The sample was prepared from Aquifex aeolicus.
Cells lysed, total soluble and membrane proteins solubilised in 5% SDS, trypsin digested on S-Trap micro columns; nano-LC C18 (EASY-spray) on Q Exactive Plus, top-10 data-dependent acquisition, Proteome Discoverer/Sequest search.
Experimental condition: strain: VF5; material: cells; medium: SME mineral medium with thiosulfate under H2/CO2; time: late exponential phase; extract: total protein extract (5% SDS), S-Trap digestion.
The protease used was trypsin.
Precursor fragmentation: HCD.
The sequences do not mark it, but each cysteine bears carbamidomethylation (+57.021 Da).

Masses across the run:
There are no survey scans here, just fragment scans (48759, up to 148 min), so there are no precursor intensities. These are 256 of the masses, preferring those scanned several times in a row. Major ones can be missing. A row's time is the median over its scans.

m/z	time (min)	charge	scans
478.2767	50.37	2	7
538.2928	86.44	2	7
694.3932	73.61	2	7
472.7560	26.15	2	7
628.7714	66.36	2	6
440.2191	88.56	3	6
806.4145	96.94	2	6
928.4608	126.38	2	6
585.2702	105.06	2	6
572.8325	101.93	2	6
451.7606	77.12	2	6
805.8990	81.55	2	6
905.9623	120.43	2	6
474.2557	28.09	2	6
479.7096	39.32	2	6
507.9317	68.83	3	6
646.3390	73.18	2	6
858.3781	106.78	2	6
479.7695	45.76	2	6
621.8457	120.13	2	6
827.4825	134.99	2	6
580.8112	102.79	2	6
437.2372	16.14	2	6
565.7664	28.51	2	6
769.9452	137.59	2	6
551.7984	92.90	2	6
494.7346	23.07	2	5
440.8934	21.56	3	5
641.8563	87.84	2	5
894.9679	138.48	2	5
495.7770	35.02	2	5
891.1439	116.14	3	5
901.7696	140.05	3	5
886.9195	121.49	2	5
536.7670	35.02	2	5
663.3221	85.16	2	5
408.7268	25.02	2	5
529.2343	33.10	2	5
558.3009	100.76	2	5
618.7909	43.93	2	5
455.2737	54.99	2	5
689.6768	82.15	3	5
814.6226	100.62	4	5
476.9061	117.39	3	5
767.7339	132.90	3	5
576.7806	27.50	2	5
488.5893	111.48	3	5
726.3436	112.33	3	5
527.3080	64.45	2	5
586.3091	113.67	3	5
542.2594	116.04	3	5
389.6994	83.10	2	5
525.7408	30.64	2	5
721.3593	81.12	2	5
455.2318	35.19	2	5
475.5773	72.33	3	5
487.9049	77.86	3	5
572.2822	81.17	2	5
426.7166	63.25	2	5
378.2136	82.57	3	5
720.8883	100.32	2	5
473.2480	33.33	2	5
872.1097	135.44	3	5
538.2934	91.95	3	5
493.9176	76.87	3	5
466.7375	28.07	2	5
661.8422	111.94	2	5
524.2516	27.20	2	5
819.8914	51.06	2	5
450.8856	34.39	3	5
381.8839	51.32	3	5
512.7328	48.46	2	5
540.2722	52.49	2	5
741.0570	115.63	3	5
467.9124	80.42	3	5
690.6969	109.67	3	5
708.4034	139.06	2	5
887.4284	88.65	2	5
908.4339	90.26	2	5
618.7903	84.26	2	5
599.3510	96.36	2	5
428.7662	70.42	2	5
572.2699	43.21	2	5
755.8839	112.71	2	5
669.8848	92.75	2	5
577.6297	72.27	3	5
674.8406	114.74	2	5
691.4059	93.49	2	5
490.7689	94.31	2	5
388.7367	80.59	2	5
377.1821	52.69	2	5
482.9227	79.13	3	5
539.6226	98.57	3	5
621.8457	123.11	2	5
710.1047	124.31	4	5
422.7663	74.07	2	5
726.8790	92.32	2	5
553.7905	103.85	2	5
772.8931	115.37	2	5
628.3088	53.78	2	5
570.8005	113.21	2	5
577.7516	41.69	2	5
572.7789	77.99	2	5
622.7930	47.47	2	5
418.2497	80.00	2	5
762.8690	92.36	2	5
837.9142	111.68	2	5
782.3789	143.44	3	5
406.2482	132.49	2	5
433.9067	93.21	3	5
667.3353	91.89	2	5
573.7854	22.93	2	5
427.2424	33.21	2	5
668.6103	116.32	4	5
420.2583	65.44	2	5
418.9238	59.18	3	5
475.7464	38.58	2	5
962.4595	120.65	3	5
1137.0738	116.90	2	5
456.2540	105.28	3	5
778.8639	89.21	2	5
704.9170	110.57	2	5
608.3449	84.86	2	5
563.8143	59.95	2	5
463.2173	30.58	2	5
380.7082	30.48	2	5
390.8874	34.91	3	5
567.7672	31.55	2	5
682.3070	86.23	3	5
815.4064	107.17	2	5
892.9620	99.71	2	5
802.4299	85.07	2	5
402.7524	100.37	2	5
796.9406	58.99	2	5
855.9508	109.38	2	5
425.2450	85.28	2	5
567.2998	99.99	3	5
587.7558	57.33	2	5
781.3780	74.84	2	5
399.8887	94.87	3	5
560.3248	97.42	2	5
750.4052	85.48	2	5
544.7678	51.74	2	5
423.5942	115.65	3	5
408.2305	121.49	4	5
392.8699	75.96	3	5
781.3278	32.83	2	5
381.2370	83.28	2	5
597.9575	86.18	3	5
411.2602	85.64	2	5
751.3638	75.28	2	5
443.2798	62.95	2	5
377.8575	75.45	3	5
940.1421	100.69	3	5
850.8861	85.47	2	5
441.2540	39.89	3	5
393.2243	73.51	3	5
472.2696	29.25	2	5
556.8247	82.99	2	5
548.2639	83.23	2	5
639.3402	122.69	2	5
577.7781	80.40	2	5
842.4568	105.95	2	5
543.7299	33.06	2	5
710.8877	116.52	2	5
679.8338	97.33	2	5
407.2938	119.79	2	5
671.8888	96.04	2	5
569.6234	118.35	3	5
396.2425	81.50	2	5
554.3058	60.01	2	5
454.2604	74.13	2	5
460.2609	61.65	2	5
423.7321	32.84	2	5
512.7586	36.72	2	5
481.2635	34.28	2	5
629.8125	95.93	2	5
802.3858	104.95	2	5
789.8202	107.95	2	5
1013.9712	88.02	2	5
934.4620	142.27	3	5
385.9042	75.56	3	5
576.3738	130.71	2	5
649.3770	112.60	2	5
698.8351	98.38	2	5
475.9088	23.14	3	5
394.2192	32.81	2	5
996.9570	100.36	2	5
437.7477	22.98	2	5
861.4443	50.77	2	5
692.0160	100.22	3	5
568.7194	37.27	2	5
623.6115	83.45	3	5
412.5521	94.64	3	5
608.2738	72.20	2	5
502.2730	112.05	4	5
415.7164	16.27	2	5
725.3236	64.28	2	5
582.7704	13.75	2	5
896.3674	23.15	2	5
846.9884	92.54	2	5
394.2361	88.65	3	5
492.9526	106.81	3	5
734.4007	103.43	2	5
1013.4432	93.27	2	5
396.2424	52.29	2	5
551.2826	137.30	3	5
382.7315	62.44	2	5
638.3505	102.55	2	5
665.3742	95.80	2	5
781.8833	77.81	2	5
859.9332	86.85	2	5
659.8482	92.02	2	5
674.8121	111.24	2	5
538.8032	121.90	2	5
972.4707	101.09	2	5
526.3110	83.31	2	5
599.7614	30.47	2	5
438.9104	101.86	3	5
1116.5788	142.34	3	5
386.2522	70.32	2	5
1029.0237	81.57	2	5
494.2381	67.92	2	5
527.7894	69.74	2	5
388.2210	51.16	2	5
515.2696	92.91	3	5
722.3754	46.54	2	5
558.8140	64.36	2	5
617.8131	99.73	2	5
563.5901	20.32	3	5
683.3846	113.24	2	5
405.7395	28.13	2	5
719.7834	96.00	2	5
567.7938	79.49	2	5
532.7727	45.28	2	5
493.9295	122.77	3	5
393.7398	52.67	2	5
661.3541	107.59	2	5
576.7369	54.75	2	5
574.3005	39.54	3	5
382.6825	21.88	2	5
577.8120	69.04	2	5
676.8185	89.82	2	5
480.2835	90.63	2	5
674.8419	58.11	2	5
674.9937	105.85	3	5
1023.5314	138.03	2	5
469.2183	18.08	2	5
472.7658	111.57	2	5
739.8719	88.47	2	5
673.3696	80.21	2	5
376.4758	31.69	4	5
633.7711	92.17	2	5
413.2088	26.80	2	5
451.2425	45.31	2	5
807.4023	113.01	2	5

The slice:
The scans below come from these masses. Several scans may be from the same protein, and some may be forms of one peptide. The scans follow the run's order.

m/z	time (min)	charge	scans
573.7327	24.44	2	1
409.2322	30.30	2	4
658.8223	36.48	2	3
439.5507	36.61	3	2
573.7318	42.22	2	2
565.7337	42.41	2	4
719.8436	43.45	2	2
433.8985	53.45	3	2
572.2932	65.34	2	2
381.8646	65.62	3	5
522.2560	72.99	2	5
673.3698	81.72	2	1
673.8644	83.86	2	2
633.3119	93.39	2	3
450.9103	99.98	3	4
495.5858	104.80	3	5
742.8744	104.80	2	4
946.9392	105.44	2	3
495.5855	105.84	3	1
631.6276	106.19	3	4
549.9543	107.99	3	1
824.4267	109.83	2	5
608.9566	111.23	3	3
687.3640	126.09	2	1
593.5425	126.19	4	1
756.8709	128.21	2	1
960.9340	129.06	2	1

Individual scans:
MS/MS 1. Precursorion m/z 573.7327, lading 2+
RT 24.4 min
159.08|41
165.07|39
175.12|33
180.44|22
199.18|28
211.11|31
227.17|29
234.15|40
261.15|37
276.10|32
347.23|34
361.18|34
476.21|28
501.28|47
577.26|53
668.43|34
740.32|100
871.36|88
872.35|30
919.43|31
Candidate sequences: {"M[Oxidation]QMYTDGER": "99%"}
Ion assignments: {"y1": 175.12, "y3": 361.18, "y4": 476.21, "y5": 577.26, "y6": 740.32, "y7": 871.36, "b2": 276.10}

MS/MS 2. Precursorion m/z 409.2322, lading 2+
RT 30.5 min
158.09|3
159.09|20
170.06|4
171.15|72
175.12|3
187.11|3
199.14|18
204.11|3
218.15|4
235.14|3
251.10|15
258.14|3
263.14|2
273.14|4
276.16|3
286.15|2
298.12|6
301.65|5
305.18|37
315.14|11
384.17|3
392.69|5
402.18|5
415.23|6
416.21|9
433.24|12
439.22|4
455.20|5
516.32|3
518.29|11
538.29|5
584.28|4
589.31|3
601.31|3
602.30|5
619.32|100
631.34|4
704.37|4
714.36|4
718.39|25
Candidate sequences: {"VVWQSAK": "99%"}
Ion assignments: {"y2": 218.15, "y3": 305.18, "y4": 433.24, "y5": 619.32, "y6": 718.39, "b2": 199.14, "y4-H2O": 415.23, "y4-NH3": 416.21, "y5-H2O": 601.31, "y5-NH3": 602.30, "y5-NH3++": 301.65, "a2": 171.15, "VW internal": 286.15, "WQ internal": 315.14, "WQS-H2O internal": 384.17, "WQS internal": 402.18, "immonium W": 159.09}

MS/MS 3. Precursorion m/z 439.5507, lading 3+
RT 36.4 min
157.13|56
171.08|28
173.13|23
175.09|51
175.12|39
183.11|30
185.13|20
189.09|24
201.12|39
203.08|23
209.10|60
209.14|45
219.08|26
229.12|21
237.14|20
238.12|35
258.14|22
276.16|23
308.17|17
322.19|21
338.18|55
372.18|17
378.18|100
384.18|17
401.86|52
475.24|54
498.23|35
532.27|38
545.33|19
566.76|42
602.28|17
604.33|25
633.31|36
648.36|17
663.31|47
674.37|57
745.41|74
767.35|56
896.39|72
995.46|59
Candidate sequences: {"IAHVEYEHYR": "99%"}
Ion assignments: {"y1": 175.12, "y2": 338.18, "y3": 475.24, "y3++": 238.12, "y5": 767.35, "y5++": 384.18, "y6": 896.39, "y7": 995.46, "y7++": 498.23, "y8++": 566.76, "y8+++": 378.18, "y9++": 602.28, "y9+++": 401.86, "b2": 185.13, "b3": 322.19, "a2": 157.13, "AHV internal": 308.17}

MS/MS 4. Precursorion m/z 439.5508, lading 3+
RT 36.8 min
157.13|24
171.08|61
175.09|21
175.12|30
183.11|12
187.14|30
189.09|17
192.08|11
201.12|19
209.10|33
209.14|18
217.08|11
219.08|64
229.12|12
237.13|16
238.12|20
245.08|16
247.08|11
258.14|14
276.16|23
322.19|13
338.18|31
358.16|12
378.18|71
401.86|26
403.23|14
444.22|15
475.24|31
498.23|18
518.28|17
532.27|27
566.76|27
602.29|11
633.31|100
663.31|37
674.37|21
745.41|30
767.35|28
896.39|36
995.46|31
Same precursor as scan 3 and at about the same time. Shared peaks include that scan's y5, y6, y7, y7++, y8++, y8+++, y9++ and y9+++.
Candidate sequences: {"IAHVEYEHYR": "99%"}
Ion assignments: {"y1": 175.12, "y2": 338.18, "y3": 475.24, "y3++": 238.12, "y5": 767.35, "y6": 896.39, "y7": 995.46, "y7++": 498.23, "y8++": 566.76, "y8+++": 378.18, "y9++": 602.29, "y9+++": 401.86, "b3": 322.19, "a2": 157.13}

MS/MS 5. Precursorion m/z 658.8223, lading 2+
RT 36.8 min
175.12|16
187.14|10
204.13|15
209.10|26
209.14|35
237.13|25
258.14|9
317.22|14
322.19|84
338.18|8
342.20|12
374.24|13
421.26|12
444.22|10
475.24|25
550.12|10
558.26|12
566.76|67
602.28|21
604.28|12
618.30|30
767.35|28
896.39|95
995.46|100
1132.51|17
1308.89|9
The same neutral mass as scan 3, at another charge and at about the same time. Recurring here: that scan's y1, y2, y3, y5, y6, y7, y8++ and y9++.
Candidate sequences: {"IAHVEYEHYR": "99%"}
Ion assignments: {"y1": 175.12, "y2": 338.18, "y3": 475.24, "y4": 604.28, "y5": 767.35, "y6": 896.39, "y7": 995.46, "y8": 1132.51, "y8++": 566.76, "y9++": 602.28, "b3": 322.19, "b4": 421.26, "AH internal": 209.10, "HV-CO internal": 209.14, "HV internal": 237.13}

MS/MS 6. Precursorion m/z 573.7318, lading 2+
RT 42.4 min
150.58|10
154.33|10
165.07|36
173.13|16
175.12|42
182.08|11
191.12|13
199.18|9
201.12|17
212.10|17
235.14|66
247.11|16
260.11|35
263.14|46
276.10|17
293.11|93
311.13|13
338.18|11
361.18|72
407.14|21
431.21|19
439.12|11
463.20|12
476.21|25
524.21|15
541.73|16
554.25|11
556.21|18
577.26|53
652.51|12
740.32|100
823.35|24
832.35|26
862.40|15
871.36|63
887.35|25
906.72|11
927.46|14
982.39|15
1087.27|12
The same precursor as scan 1, but 18 min later. Recurring here: that scan's b2, y1, y3, y4, y5, y6 and y7.
Candidate sequences: {"M[Oxidation]QMYTDGER": "90%", "MQM[Oxidation]YTDGER": "10%"}
The fragments leave the site open.
Ion assignments for the leading candidate: {"y1": 175.12, "y3": 361.18, "y4": 476.21, "y5": 577.26, "y6": 740.32, "y7": 871.36, "b2": 276.10, "b3": 407.14, "y8-NH3": 982.39, "b2-CH4SO": 212.10, "precursor-CH4SO++": 541.73}

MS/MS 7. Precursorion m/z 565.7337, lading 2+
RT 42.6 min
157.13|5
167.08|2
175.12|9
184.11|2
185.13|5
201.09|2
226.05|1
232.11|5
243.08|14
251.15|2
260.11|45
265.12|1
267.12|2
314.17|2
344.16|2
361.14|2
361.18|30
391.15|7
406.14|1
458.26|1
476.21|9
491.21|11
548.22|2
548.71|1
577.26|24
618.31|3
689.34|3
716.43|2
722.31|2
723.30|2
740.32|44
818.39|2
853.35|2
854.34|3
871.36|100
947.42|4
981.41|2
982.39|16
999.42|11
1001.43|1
Compared with scan 6, the neutral mass is about 16.00 Da lighter. Recurring here: that scan's y1, y3, y4, y5, y6 and y7. Moved by the same mass: scan 6's b2 to 260.11, b3 to 391.15.
Candidate sequences: {"MQMYTDGER": "99%"}
Ion assignments: {"y1": 175.12, "y3": 361.18, "y4": 476.21, "y5": 577.26, "y6": 740.32, "y7": 871.36, "y8": 999.42, "b2": 260.11, "b3": 391.15, "y3-NH3": 344.16, "y6-H2O": 722.31, "y6-NH3": 723.30, "y7-H2O": 853.35, "y8-H2O": 981.41, "y8-NH3": 982.39, "y8-H2O++": 491.21, "b2-NH3": 243.08, "a2": 232.11, "YT internal": 265.12}

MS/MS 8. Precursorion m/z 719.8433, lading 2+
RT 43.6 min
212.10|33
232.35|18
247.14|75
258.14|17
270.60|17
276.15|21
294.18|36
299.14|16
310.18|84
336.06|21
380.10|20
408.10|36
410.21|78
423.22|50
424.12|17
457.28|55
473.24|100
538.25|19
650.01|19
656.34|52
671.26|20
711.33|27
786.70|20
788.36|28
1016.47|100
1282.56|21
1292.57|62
Candidate sequences: {"RSGQTEEIDFEK": "99%"}
Ion assignments: {"y2": 276.15, "y3": 423.22, "y4": 538.25, "y11": 1282.56, "b7": 788.36, "b9": 1016.47, "b11": 1292.57, "y2-H2O": 258.14, "precursor-NH3++": 711.33}

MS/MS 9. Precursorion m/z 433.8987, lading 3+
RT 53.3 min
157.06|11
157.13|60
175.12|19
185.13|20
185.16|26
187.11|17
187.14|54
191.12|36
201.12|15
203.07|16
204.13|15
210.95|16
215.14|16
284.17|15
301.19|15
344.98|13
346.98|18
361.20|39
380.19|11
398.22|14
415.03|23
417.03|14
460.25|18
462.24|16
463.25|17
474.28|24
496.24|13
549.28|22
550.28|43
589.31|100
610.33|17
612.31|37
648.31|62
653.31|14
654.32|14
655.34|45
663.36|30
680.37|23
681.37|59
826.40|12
Candidate sequences: {"RGFIDVDVNHK": "99%"}
Ion assignments: {"y2": 284.17, "y3": 398.22, "y5": 612.31, "y7": 826.40, "b3": 361.20, "b4": 474.28, "b5": 589.31}

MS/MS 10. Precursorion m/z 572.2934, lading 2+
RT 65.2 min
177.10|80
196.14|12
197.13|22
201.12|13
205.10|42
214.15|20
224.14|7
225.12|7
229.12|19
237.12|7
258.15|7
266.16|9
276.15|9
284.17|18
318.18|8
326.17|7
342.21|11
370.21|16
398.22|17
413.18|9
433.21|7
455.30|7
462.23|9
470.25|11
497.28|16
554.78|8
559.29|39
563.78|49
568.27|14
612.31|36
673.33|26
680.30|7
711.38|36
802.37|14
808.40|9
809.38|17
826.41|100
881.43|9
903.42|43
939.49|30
Relative to scan 9, this peptide measures about 156.10 Da lighter. Shared peaks include that scan's y2, y3, y5 and y7. Moved by the same mass: scan 9's b3 to 205.10 (b2 here), b4 to 318.18 (b3 here), b5 to 433.21 (b4 here).
Candidate sequences: {"GFIDVDVNHK": "99%"}
Ion assignments: {"y2": 284.17, "y3": 398.22, "y4": 497.28, "y5": 612.31, "y6": 711.38, "y7": 826.41, "y8": 939.49, "y8++": 470.25, "b2": 205.10, "b3": 318.18, "b4": 433.21, "y2-H2O": 266.16, "y7-H2O": 808.40, "y7-NH3": 809.38, "a2": 177.10, "precursor-NH3++": 563.78, "ID-CO internal": 201.12, "ID internal": 229.12}
Likely co-fragmented peptide: QLTENPWEK, charge 2, m/z 572.79; its peaks: y2 276.15, y3 462.23, y4 559.29, y5 673.33, y6 802.37, y7 903.42

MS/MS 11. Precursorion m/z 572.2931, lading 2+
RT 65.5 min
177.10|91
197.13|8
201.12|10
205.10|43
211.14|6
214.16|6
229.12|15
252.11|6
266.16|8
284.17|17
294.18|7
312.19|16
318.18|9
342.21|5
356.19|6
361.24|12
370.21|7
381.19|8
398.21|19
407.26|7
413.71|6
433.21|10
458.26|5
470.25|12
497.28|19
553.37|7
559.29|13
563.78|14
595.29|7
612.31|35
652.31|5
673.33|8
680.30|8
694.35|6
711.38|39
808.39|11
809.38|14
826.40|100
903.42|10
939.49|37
Same precursor as scan 10 and at about the same time. Shared peaks include that scan's y2, y3, y4, y5, y6, y7, y8 and y8++.
Candidate sequences: {"GFIDVDVNHK": "99%"}
Ion assignments: {"y2": 284.17, "y3": 398.21, "y4": 497.28, "y5": 612.31, "y6": 711.38, "y6++": 356.19, "y7": 826.40, "y7++": 413.71, "y8": 939.49, "y8++": 470.25, "b2": 205.10, "b3": 318.18, "b4": 433.21, "y2-H2O": 266.16, "y3-NH3": 381.19, "y6-NH3": 694.35, "y7-H2O": 808.39, "y7-NH3": 809.38, "a2": 177.10, "precursor-NH3++": 563.78, "ID-CO internal": 201.12, "ID internal": 229.12, "NH internal": 252.11}

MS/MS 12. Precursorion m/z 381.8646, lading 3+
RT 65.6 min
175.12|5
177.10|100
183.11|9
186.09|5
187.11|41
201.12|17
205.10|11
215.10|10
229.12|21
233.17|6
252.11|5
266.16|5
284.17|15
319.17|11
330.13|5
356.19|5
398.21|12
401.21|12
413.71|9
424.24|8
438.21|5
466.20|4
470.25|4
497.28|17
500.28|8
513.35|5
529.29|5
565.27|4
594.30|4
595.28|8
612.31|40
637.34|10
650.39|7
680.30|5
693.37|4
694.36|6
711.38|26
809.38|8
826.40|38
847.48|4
Same neutral mass as scan 10, at another charge and at about the same time. Shared peaks include that scan's b2, y2, y3, y4, y5, y6, y7 and y8++.
Candidate sequences: {"GFIDVDVNHK": "99%"}
Ion assignments: {"y2": 284.17, "y3": 398.21, "y4": 497.28, "y5": 612.31, "y6": 711.38, "y6++": 356.19, "y7": 826.40, "y7++": 413.71, "y8++": 470.25, "b2": 205.10, "y2-H2O": 266.16, "y5-H2O": 594.30, "y5-NH3": 595.28, "y6-H2O": 693.37, "y6-NH3": 694.36, "y7-NH3": 809.38, "a2": 177.10, "DV-CO internal": 187.11, "ID-CO internal": 201.12, "DV internal": 215.10, "ID internal": 229.12, "NH internal": 252.11, "DVD internal": 330.13, "DVNH internal": 466.20}

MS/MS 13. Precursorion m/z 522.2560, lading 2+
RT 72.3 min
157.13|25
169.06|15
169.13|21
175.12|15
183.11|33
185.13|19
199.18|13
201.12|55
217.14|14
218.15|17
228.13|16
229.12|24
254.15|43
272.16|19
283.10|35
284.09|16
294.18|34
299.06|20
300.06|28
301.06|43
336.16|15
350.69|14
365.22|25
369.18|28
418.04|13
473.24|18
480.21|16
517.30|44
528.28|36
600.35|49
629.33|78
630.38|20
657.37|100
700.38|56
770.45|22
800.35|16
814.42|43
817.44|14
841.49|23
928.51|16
Candidate sequences: {"EGDITYAFK": "99%"}
Ion assignments: {"y2": 294.18, "y3": 365.22, "y4": 528.28, "y5": 629.33, "b2-H2O": 169.06, "b3-H2O": 284.09}
Likely co-fragmented peptide: LSALGPGGLTR, charge 2, m/z 521.31; its peaks: y1 175.12, b2 201.12, b3 272.16, y6 600.35, y7 657.37, y8 770.45, y9 841.49

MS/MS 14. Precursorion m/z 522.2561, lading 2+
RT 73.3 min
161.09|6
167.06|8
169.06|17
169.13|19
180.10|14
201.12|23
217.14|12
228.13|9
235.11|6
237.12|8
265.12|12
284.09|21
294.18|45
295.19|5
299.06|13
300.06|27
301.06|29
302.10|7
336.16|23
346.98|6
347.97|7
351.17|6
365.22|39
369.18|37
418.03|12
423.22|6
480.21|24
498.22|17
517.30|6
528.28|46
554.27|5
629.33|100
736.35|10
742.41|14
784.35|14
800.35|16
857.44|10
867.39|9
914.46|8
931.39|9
The same precursor as scan 13. Recurring here: scan 13's y2, y3, y4 and y5.
Candidate sequences: {"EGDITYAFK": "99%"}
Ion assignments: {"y2": 294.18, "y3": 365.22, "y4": 528.28, "y5": 629.33, "y6": 742.41, "y7": 857.44, "y8": 914.46, "b3": 302.10, "b2-H2O": 169.06, "b3-H2O": 284.09, "b5-H2O": 498.22, "YA internal": 235.11, "TY-CO internal": 237.12, "TY internal": 265.12, "TYA internal": 336.16}

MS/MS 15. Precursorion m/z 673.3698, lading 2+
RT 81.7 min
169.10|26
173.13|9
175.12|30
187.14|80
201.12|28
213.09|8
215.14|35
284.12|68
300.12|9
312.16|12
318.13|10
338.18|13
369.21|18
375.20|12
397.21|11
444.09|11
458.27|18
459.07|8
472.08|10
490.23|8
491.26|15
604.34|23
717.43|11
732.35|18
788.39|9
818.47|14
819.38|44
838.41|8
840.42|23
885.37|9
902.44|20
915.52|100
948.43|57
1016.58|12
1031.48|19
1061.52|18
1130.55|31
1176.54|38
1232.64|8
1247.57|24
Candidate sequences: {"LSETPTLLTNTR": "99%"}
Ion assignments: {"y1": 175.12, "y4": 491.26, "y5": 604.34, "y6": 717.43, "y7": 818.47, "y8": 915.52, "y8++": 458.27, "y9": 1016.58, "y11": 1232.64, "b2": 201.12, "b3-H2O": 312.16, "a2": 173.13, "SET-H2O internal": 300.12, "SET internal": 318.13}

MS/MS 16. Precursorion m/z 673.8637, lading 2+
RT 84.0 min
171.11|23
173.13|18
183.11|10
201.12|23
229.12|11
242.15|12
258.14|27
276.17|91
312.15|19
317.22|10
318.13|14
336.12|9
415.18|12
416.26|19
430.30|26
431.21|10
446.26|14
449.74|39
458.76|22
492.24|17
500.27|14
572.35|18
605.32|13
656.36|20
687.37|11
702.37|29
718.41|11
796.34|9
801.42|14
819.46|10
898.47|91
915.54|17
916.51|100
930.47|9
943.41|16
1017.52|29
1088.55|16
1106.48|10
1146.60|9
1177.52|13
Compared with scan 15, the neutral mass is about 0.99 Da heavier. Recurring here: scan 15's b2. Moved by the same mass: that scan's y4 to 492.24, y5 to 605.32, y6 to 718.41, y7 to 819.46, y8 to 916.51.
Candidate sequences: {"LSETPTLLTN[Deamidated]TR": "99%"}
Ion assignments: {"y2": 276.17, "y4": 492.24, "y5": 605.32, "y6": 718.41, "y7": 819.46, "y8": 916.51, "y8++": 458.76, "y10": 1146.60, "b2": 201.12, "b4": 431.21, "y9-H2O++": 500.27, "b2-H2O": 183.11, "b3-H2O": 312.15, "a2": 173.13, "SET internal": 318.13, "SETP internal": 415.18}

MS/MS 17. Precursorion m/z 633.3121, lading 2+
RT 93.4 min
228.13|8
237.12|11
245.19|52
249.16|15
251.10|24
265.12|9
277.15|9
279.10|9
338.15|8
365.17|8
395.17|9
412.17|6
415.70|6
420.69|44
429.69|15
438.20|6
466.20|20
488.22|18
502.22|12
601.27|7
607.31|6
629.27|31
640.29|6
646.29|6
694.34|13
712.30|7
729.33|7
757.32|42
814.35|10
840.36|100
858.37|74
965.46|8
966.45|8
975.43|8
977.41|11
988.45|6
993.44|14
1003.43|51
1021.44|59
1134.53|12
Candidate sequences: {"AEHGAYQTYLL": "99%"}
Ion assignments: {"y2": 245.19, "b3": 338.15, "b4": 395.17, "b5": 466.20, "b6": 629.27, "b7": 757.32, "b8": 858.37, "b8++": 429.69, "b9": 1021.44, "b10": 1134.53, "b8-H2O": 840.36, "b8-H2O++": 420.69, "b9-H2O": 1003.43, "b9-H2O++": 502.22, "a6": 601.27, "a7": 729.33, "a9": 993.44, "TY-CO internal": 237.12, "YL-CO internal": 249.16, "TY internal": 265.12, "YL internal": 277.15}

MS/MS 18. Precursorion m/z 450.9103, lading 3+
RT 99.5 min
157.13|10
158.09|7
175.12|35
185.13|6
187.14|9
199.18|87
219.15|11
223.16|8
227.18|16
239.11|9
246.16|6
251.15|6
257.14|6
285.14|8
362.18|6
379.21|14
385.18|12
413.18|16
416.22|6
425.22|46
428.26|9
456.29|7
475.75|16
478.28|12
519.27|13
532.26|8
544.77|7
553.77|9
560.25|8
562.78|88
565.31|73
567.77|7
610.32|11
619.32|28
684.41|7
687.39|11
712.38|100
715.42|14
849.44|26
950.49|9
Candidate sequences: {"LLSSTHFSVFGR": "99%"}
Ion assignments: {"y1": 175.12, "y3": 379.21, "y4": 478.28, "y5": 565.31, "y6": 712.38, "y7": 849.44, "y7++": 425.22, "y8": 950.49, "y8++": 475.75, "y9++": 519.27, "y10++": 562.78, "y11++": 619.32, "b2": 227.18, "y1-NH3": 158.09, "y3-NH3": 362.18, "y10-H2O++": 553.77, "y11-H2O++": 610.32, "a2": 199.18, "TH internal": 239.11, "HF-CO internal": 257.14, "HF internal": 285.14, "SSTH internal": 413.18}

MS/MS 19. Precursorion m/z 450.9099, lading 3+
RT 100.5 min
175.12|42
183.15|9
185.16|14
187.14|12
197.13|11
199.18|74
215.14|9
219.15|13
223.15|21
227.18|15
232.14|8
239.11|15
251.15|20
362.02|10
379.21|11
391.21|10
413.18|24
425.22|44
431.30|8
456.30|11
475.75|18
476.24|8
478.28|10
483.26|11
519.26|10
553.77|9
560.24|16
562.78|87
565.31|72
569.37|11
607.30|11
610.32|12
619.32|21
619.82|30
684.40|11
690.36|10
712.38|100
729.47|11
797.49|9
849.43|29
The same precursor as scan 18. Recurring here: scan 18's y5, y6, y7, y7++, y8++, y9++, y10++ and y11++.
Candidate sequences: {"LLSSTHFSVFGR": "99%"}
Ion assignments: {"y1": 175.12, "y2": 232.14, "y3": 379.21, "y4": 478.28, "y5": 565.31, "y6": 712.38, "y7": 849.43, "y7++": 425.22, "y8++": 475.75, "y9++": 519.26, "y10++": 562.78, "y11++": 619.32, "b2": 227.18, "y10-H2O++": 553.77, "y11-H2O++": 610.32, "a2": 199.18, "TH internal": 239.11, "SSTH internal": 413.18, "y11++ isotope": 619.82}

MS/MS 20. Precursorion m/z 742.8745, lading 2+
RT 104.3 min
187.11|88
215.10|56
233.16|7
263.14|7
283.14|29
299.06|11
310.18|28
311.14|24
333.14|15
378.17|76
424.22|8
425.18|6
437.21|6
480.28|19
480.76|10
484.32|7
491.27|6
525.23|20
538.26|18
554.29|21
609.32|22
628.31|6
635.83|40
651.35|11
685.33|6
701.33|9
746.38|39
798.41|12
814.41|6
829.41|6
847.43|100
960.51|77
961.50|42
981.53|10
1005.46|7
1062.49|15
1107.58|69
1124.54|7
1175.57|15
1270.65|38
Candidate sequences: {"DVYFITHEGIYK": "99%"}
Ion assignments: {"y2": 310.18, "y4": 480.28, "y5": 609.32, "y6": 746.38, "y7": 847.43, "y7++": 424.22, "y8": 960.51, "y8++": 480.76, "y9": 1107.58, "y9++": 554.29, "y10": 1270.65, "y10++": 635.83, "b2": 215.10, "b3": 378.17, "b4": 525.23, "b8": 1005.46, "b9": 1062.49, "b10": 1175.57, "y7-H2O": 829.41, "a2": 187.11, "VY internal": 263.14, "YF-CO internal": 283.14, "YF internal": 311.14, "THEG internal": 425.18, "HEGI internal": 437.21}

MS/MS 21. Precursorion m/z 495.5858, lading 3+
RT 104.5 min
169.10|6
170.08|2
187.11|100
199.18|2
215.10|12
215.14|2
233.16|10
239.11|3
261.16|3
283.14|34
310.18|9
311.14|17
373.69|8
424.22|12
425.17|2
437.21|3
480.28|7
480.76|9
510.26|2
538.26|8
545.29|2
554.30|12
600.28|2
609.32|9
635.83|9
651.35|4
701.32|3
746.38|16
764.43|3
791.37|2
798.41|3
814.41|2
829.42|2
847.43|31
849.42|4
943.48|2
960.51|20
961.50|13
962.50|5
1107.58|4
Same neutral mass as scan 20, at another charge and at about the same time. Shared peaks include that scan's y6, y7, y7++, y8, y8++, y9, y9++ and y10++.
Candidate sequences: {"DVYFITHEGIYK": "99%"}
Ion assignments: {"y2": 310.18, "y4": 480.28, "y5": 609.32, "y6": 746.38, "y6++": 373.69, "y7": 847.43, "y7++": 424.22, "y8": 960.51, "y8++": 480.76, "y9": 1107.58, "y9++": 554.30, "y10++": 635.83, "b2": 215.10, "y7-H2O": 829.42, "y8-NH3": 943.48, "y9-H2O++": 545.29, "a2": 187.11, "FI-CO internal": 233.16, "TH internal": 239.11, "FI internal": 261.16, "YF-CO internal": 283.14, "YF internal": 311.14, "THEG internal": 425.17, "HEGI internal": 437.21}

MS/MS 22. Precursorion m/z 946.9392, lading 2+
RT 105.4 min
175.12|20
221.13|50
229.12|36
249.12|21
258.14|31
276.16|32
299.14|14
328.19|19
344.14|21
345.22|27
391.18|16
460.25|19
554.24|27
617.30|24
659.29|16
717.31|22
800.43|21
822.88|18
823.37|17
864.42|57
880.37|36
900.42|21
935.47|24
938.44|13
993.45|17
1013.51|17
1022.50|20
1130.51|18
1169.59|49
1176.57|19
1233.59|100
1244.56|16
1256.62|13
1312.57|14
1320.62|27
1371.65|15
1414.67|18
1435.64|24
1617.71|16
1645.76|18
Candidate sequences: {"TFTEGLNHIYYYDEK": "99%"}
Ion assignments: {"y2": 276.16, "y3": 391.18, "y4": 554.24, "y5": 717.31, "y6": 880.37, "y7": 993.45, "y8": 1130.51, "y9": 1244.56, "y11": 1414.67, "y13++": 822.88, "b2": 249.12, "b8": 900.42, "b9": 1013.51, "b10": 1176.57, "b13": 1617.71, "y2-H2O": 258.14, "a2": 221.13, "precursor-NH3++": 938.44}

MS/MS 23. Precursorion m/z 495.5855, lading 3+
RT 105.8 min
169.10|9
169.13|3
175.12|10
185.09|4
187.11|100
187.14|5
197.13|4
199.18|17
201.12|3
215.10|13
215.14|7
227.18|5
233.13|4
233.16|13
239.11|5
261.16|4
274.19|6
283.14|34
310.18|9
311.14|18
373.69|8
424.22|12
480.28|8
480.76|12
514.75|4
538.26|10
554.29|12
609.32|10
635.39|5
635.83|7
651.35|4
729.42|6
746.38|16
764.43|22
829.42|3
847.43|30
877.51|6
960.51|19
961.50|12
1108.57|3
Same neutral mass as scan 20, at another charge, but 2 min later. The peaks in common include scan 20's y5, y6, y7, y7++, y8, y8++, y9++ and y10++.
Candidate sequences: {"DVYFITHEGIYK": "99%"}
Ion assignments: {"y2": 310.18, "y4": 480.28, "y5": 609.32, "y6": 746.38, "y6++": 373.69, "y7": 847.43, "y7++": 424.22, "y8": 960.51, "y8++": 480.76, "y9++": 554.29, "y10++": 635.83, "b2": 215.10, "y7-H2O": 829.42, "a2": 187.11, "IT-CO internal": 187.14, "IT-H2O internal": 197.13, "IT internal": 215.14, "FI-CO internal": 233.16, "TH internal": 239.11, "FI internal": 261.16, "YF-CO internal": 283.14, "YF internal": 311.14}

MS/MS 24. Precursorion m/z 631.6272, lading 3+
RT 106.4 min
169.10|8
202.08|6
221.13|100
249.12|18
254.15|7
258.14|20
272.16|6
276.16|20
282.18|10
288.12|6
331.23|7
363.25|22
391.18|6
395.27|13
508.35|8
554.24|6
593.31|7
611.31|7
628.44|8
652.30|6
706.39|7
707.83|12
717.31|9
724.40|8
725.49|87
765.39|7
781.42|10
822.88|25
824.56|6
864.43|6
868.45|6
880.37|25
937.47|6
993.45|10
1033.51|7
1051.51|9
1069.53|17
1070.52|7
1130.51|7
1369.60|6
The same neutral mass as scan 22, at another charge. Shared peaks include scan 22's y2, y3, y4, y5, y6, y7, y8 and y13++.
Candidate sequences: {"TFTEGLNHIYYYDEK": "99%"}
Ion assignments: {"y2": 276.16, "y3": 391.18, "y4": 554.24, "y5": 717.31, "y6": 880.37, "y7": 993.45, "y8": 1130.51, "y11++": 707.83, "y13++": 822.88, "b2": 249.12, "y2-H2O": 258.14, "a2": 221.13, "TEG internal": 288.12}
Likely co-fragmented peptide: VAHTTTLGSSNVPAILLAK, charge 3, m/z 631.70; its peaks: y3 331.23, b6 611.31, y6 628.44, b7 724.40, y7 725.49, b8 781.42, y8 824.56, b9 868.45, b11 1069.53

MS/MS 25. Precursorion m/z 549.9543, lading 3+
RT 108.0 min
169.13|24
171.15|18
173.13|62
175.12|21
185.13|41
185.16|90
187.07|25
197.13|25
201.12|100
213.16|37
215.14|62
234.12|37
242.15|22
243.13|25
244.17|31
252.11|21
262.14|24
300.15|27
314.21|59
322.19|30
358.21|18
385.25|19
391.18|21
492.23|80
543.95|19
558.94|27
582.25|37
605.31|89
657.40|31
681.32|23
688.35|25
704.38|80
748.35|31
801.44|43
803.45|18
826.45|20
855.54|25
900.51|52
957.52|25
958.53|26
Candidate sequences: {"VLADYEGPVVITEDK": "99%"}
Ion assignments: {"y2": 262.14, "y3": 391.18, "y4": 492.23, "y5": 605.31, "y6": 704.38, "y7": 803.45, "y8": 900.51, "y9": 957.52, "b2": 213.16, "b7": 748.35, "a2": 185.16, "precursor-H2O+++": 543.95, "LAD internal": 300.15, "VIT internal": 314.21, "y9 isotope": 958.53}

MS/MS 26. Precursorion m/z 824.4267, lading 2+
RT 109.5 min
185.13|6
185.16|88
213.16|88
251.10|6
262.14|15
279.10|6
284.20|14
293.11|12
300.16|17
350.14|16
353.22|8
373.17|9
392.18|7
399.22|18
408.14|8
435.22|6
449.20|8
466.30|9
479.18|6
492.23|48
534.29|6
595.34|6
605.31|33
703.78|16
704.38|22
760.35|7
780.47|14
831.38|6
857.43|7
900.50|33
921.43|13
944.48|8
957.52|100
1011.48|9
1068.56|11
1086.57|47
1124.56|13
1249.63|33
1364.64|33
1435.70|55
Same neutral mass as scan 25, in a different charge state. The peaks in common include that scan's b2, y2, y4, y5, y6, y8 and y9.
Candidate sequences: {"VLADYEGPVVITEDK": "99%"}
Ion assignments: {"y2": 262.14, "y4": 492.23, "y5": 605.31, "y6": 704.38, "y8": 900.50, "y9": 957.52, "y10": 1086.57, "y11": 1249.63, "y13": 1435.70, "b2": 213.16, "b3": 284.20, "b4": 399.22, "b9": 944.48, "y3-H2O": 373.17, "y10-H2O": 1068.56, "a2": 185.16, "LA internal": 185.13, "DY-CO internal": 251.10, "DY internal": 279.10, "YE internal": 293.11, "LAD internal": 300.16, "ADY internal": 350.14, "GPVV internal": 353.22, "DYE internal": 408.14, "ADYE internal": 479.18}

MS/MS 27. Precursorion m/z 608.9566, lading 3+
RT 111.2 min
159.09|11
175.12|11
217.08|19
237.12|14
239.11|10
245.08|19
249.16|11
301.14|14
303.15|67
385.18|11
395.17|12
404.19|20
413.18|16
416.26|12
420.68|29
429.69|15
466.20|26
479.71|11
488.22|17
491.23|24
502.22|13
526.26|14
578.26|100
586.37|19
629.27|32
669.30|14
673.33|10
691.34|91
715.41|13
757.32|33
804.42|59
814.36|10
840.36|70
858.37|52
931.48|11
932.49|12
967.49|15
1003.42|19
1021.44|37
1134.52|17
Compared with scan 17, the neutral mass is about 559.24 Da heavier. The peaks in common include scan 17's b4, b5, b6, b7, b8, b8++, b9 and b10. Shifted by that mass: that scan's y2 to 804.42 (y7 here).
Candidate sequences: {"AEHGAYQTYLLSSTHF": "99%"}
Ion assignments: {"y2": 303.15, "y3": 404.19, "y4": 491.23, "y5": 578.26, "y6": 691.34, "y7": 804.42, "y8": 967.49, "b4": 395.17, "b5": 466.20, "b6": 629.27, "b7": 757.32, "b8": 858.37, "b8++": 429.69, "b9": 1021.44, "b10": 1134.52, "y6-H2O": 673.33, "b8-H2O": 840.36, "b8-H2O++": 420.68, "b9-H2O": 1003.42, "b9-H2O++": 502.22, "TH internal": 239.11, "SSTH internal": 413.18}

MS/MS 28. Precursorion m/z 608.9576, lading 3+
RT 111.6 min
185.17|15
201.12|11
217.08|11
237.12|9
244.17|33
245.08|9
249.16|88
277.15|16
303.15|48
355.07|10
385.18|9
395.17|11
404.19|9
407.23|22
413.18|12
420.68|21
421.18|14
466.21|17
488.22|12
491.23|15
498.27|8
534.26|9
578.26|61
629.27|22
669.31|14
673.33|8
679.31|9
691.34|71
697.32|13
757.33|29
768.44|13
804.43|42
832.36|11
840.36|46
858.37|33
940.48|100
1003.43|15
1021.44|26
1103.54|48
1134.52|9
Same precursor as scan 27 and at about the same time. Shared peaks include scan 27's b9, b10, y2, y3, y4, y5, y6 and y7.
Candidate sequences: {"AEHGAYQTYLLSSTHF": "99%"}
Ion assignments: {"y2": 303.15, "y3": 404.19, "y4": 491.23, "y5": 578.26, "y6": 691.34, "y7": 804.43, "b4": 395.17, "b5": 466.21, "b6": 629.27, "b7": 757.33, "b8": 858.37, "b9": 1021.44, "b10": 1134.52, "y6-H2O": 673.33, "b8-H2O": 840.36, "b8-H2O++": 420.68, "b8-NH3++": 421.18, "b9-H2O": 1003.43, "LS internal": 201.12, "YL-CO internal": 249.16, "YL internal": 277.15, "SSTH internal": 413.18}

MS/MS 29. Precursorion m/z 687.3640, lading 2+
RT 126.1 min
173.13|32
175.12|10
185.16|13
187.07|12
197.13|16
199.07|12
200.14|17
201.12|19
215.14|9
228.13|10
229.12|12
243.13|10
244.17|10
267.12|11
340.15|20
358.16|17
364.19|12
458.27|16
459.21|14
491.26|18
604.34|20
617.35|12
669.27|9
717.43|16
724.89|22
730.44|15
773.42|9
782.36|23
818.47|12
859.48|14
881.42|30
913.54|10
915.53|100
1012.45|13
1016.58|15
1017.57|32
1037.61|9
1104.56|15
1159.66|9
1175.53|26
Relative to scan 15, this peptide measures about 27.99 Da heavier. Recurring here: that scan's y1, y4, y5, y6, y7, y8, y8++ and y9. Moved by the same mass: that scan's b2 to 229.12.
Candidate sequences: {"[Formyl]-LSETPTLLTNTR": "85%"}
Ion assignments: {"y1": 175.12, "y4": 491.26, "y5": 604.34, "y6": 717.43, "y7": 818.47, "y8": 915.53, "y8++": 458.27, "y9": 1016.58, "b2": 229.12, "b3": 358.16, "b4": 459.21, "b3-H2O": 340.15, "a2": 201.12, "TL-H2O internal": 197.13, "TL internal": 215.14}

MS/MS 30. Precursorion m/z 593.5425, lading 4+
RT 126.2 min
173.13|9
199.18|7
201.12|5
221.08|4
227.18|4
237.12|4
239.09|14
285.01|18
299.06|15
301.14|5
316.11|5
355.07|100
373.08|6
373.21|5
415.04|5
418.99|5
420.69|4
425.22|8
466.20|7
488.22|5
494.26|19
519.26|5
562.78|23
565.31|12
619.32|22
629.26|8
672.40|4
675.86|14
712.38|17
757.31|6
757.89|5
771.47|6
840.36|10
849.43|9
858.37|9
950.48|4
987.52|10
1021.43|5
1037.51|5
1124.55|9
Compared with scan 28, the neutral mass is about 546.29 Da heavier. The peaks in common include that scan's b5, b6, b8 and b9. Moved by the same mass: scan 28's y2 to 849.43 (y7 here), y3 to 950.48 (y8 here), y4 to 1037.51 (y9 here), y5 to 1124.55 (y10 here).
Candidate sequences: {"AEHGAYQTYLLSSTHFSVFGR": "99%"}
Ion assignments: {"y5": 565.31, "y6": 712.38, "y7": 849.43, "y7++": 425.22, "y8": 950.48, "y9": 1037.51, "y9++": 519.26, "y10": 1124.55, "y10++": 562.78, "y11++": 619.32, "y12++": 675.86, "b5": 466.20, "b6": 629.26, "b8": 858.37, "b9": 1021.43, "b8-H2O": 840.36, "b8-H2O++": 420.69}

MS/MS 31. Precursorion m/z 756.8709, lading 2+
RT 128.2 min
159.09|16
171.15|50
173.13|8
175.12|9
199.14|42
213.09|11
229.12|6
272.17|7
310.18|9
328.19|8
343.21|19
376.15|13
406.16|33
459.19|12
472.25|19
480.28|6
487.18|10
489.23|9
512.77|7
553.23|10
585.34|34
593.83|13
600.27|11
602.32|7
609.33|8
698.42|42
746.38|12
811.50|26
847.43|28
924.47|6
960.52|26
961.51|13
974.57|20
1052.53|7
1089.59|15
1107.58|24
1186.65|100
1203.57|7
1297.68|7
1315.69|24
Against scan 21, this peptide measures about 27.99 Da heavier. The peaks in common include scan 21's y2, y4, y5, y6, y7, y8 and y9.
Candidate sequences: {"[Formyl]-DVYFITHEGIYK": "75%"}
Ion assignments: {"y2": 310.18, "y4": 480.28, "y5": 609.33, "y6": 746.38, "y7": 847.43, "y8": 960.52, "y9": 1107.58, "b3": 406.16, "b4": 553.23, "b10": 1203.57, "y8-NH3++": 472.25}

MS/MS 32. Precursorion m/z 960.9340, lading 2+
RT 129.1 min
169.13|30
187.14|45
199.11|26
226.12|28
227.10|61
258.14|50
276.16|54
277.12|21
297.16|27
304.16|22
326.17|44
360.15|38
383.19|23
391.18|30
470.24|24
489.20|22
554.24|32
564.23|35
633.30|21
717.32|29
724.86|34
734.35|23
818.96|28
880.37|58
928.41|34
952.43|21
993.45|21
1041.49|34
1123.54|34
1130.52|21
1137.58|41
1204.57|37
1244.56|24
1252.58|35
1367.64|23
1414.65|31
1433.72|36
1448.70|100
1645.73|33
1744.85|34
Compared with scan 22, this peptide measures about 27.99 Da heavier. Recurring here: scan 22's y3, y4, y5, y6, y7, y8, y9 and y11. Shifted by that mass: that scan's b2 to 277.12, b8 to 928.41, b9 to 1041.49, b10 to 1204.57, b13 to 1645.73.
Candidate sequences: {"[Formyl]-TFTEGLNHIYYYDEK": "85%"}
Ion assignments: {"y2": 276.16, "y3": 391.18, "y4": 554.24, "y5": 717.32, "y6": 880.37, "y7": 993.45, "y8": 1130.52, "y9": 1244.56, "y11": 1414.65, "b2": 277.12, "b5": 564.23, "b8": 928.41, "b9": 1041.49, "b10": 1204.57, "b11": 1367.64, "b13": 1645.73, "y2-H2O": 258.14, "b3-H2O": 360.15, "b4-H2O": 489.20, "precursor-NH3++": 952.43}

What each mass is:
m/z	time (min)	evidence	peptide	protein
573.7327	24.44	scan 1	M[Oxidation]QMYTDGER	aq_545
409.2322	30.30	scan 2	VVWQSAK	aq_545
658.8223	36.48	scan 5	IAHVEYEHYR	aq_545
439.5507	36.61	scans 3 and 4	IAHVEYEHYR	aq_545
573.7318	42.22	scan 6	M[Oxidation]QMYTDGER (site uncertain)	aq_545
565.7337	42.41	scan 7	MQMYTDGER	aq_545
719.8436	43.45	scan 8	RSGQTEEIDFEK	aq_545
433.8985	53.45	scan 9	RGFIDVDVNHK	aq_545
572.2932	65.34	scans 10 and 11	GFIDVDVNHK	aq_545
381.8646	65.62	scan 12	GFIDVDVNHK	aq_545
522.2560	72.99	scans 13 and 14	EGDITYAFK	aq_545
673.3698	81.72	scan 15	LSETPTLLTNTR	aq_545
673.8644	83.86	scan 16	LSETPTLLTN[Deamidated]TR	aq_545
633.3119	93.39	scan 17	AEHGAYQTYLL	aq_545
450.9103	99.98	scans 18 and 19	LLSSTHFSVFGR	aq_545
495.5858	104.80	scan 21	DVYFITHEGIYK	aq_545
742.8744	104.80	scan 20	DVYFITHEGIYK	aq_545
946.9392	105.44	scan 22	TFTEGLNHIYYYDEK	aq_545
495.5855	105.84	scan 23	DVYFITHEGIYK	aq_545
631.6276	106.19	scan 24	TFTEGLNHIYYYDEK	aq_545
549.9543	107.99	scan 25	VLADYEGPVVITEDK	aq_545
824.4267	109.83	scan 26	VLADYEGPVVITEDK	aq_545
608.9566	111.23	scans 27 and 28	AEHGAYQTYLLSSTHF	aq_545
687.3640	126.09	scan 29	[Formyl]-LSETPTLLTNTR	aq_545
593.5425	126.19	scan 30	AEHGAYQTYLLSSTHFSVFGR	aq_545
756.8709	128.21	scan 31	[Formyl]-DVYFITHEGIYK (uncertain)	aq_545, if the peptide is right
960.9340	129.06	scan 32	[Formyl]-TFTEGLNHIYYYDEK	aq_545

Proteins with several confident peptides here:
- Scans 1, 2, 3, 4, 5, 6, 7, 8, 9, 10, 11, 12, 13, 14, 15, 16, 17, 18, 19, 20, 21, 22, 23, 24, 25, 26, 27, 28, 29, 30 and 32: 15 peptides of Uncharacterized protein aq_545 (aq_545, O66822). These scans cover residues 1-9, 34-52, 69-80, 91-102, 165-179, 202-222, 227-260 and 300-310 of its 399 residues. Scan 31 may belong here too.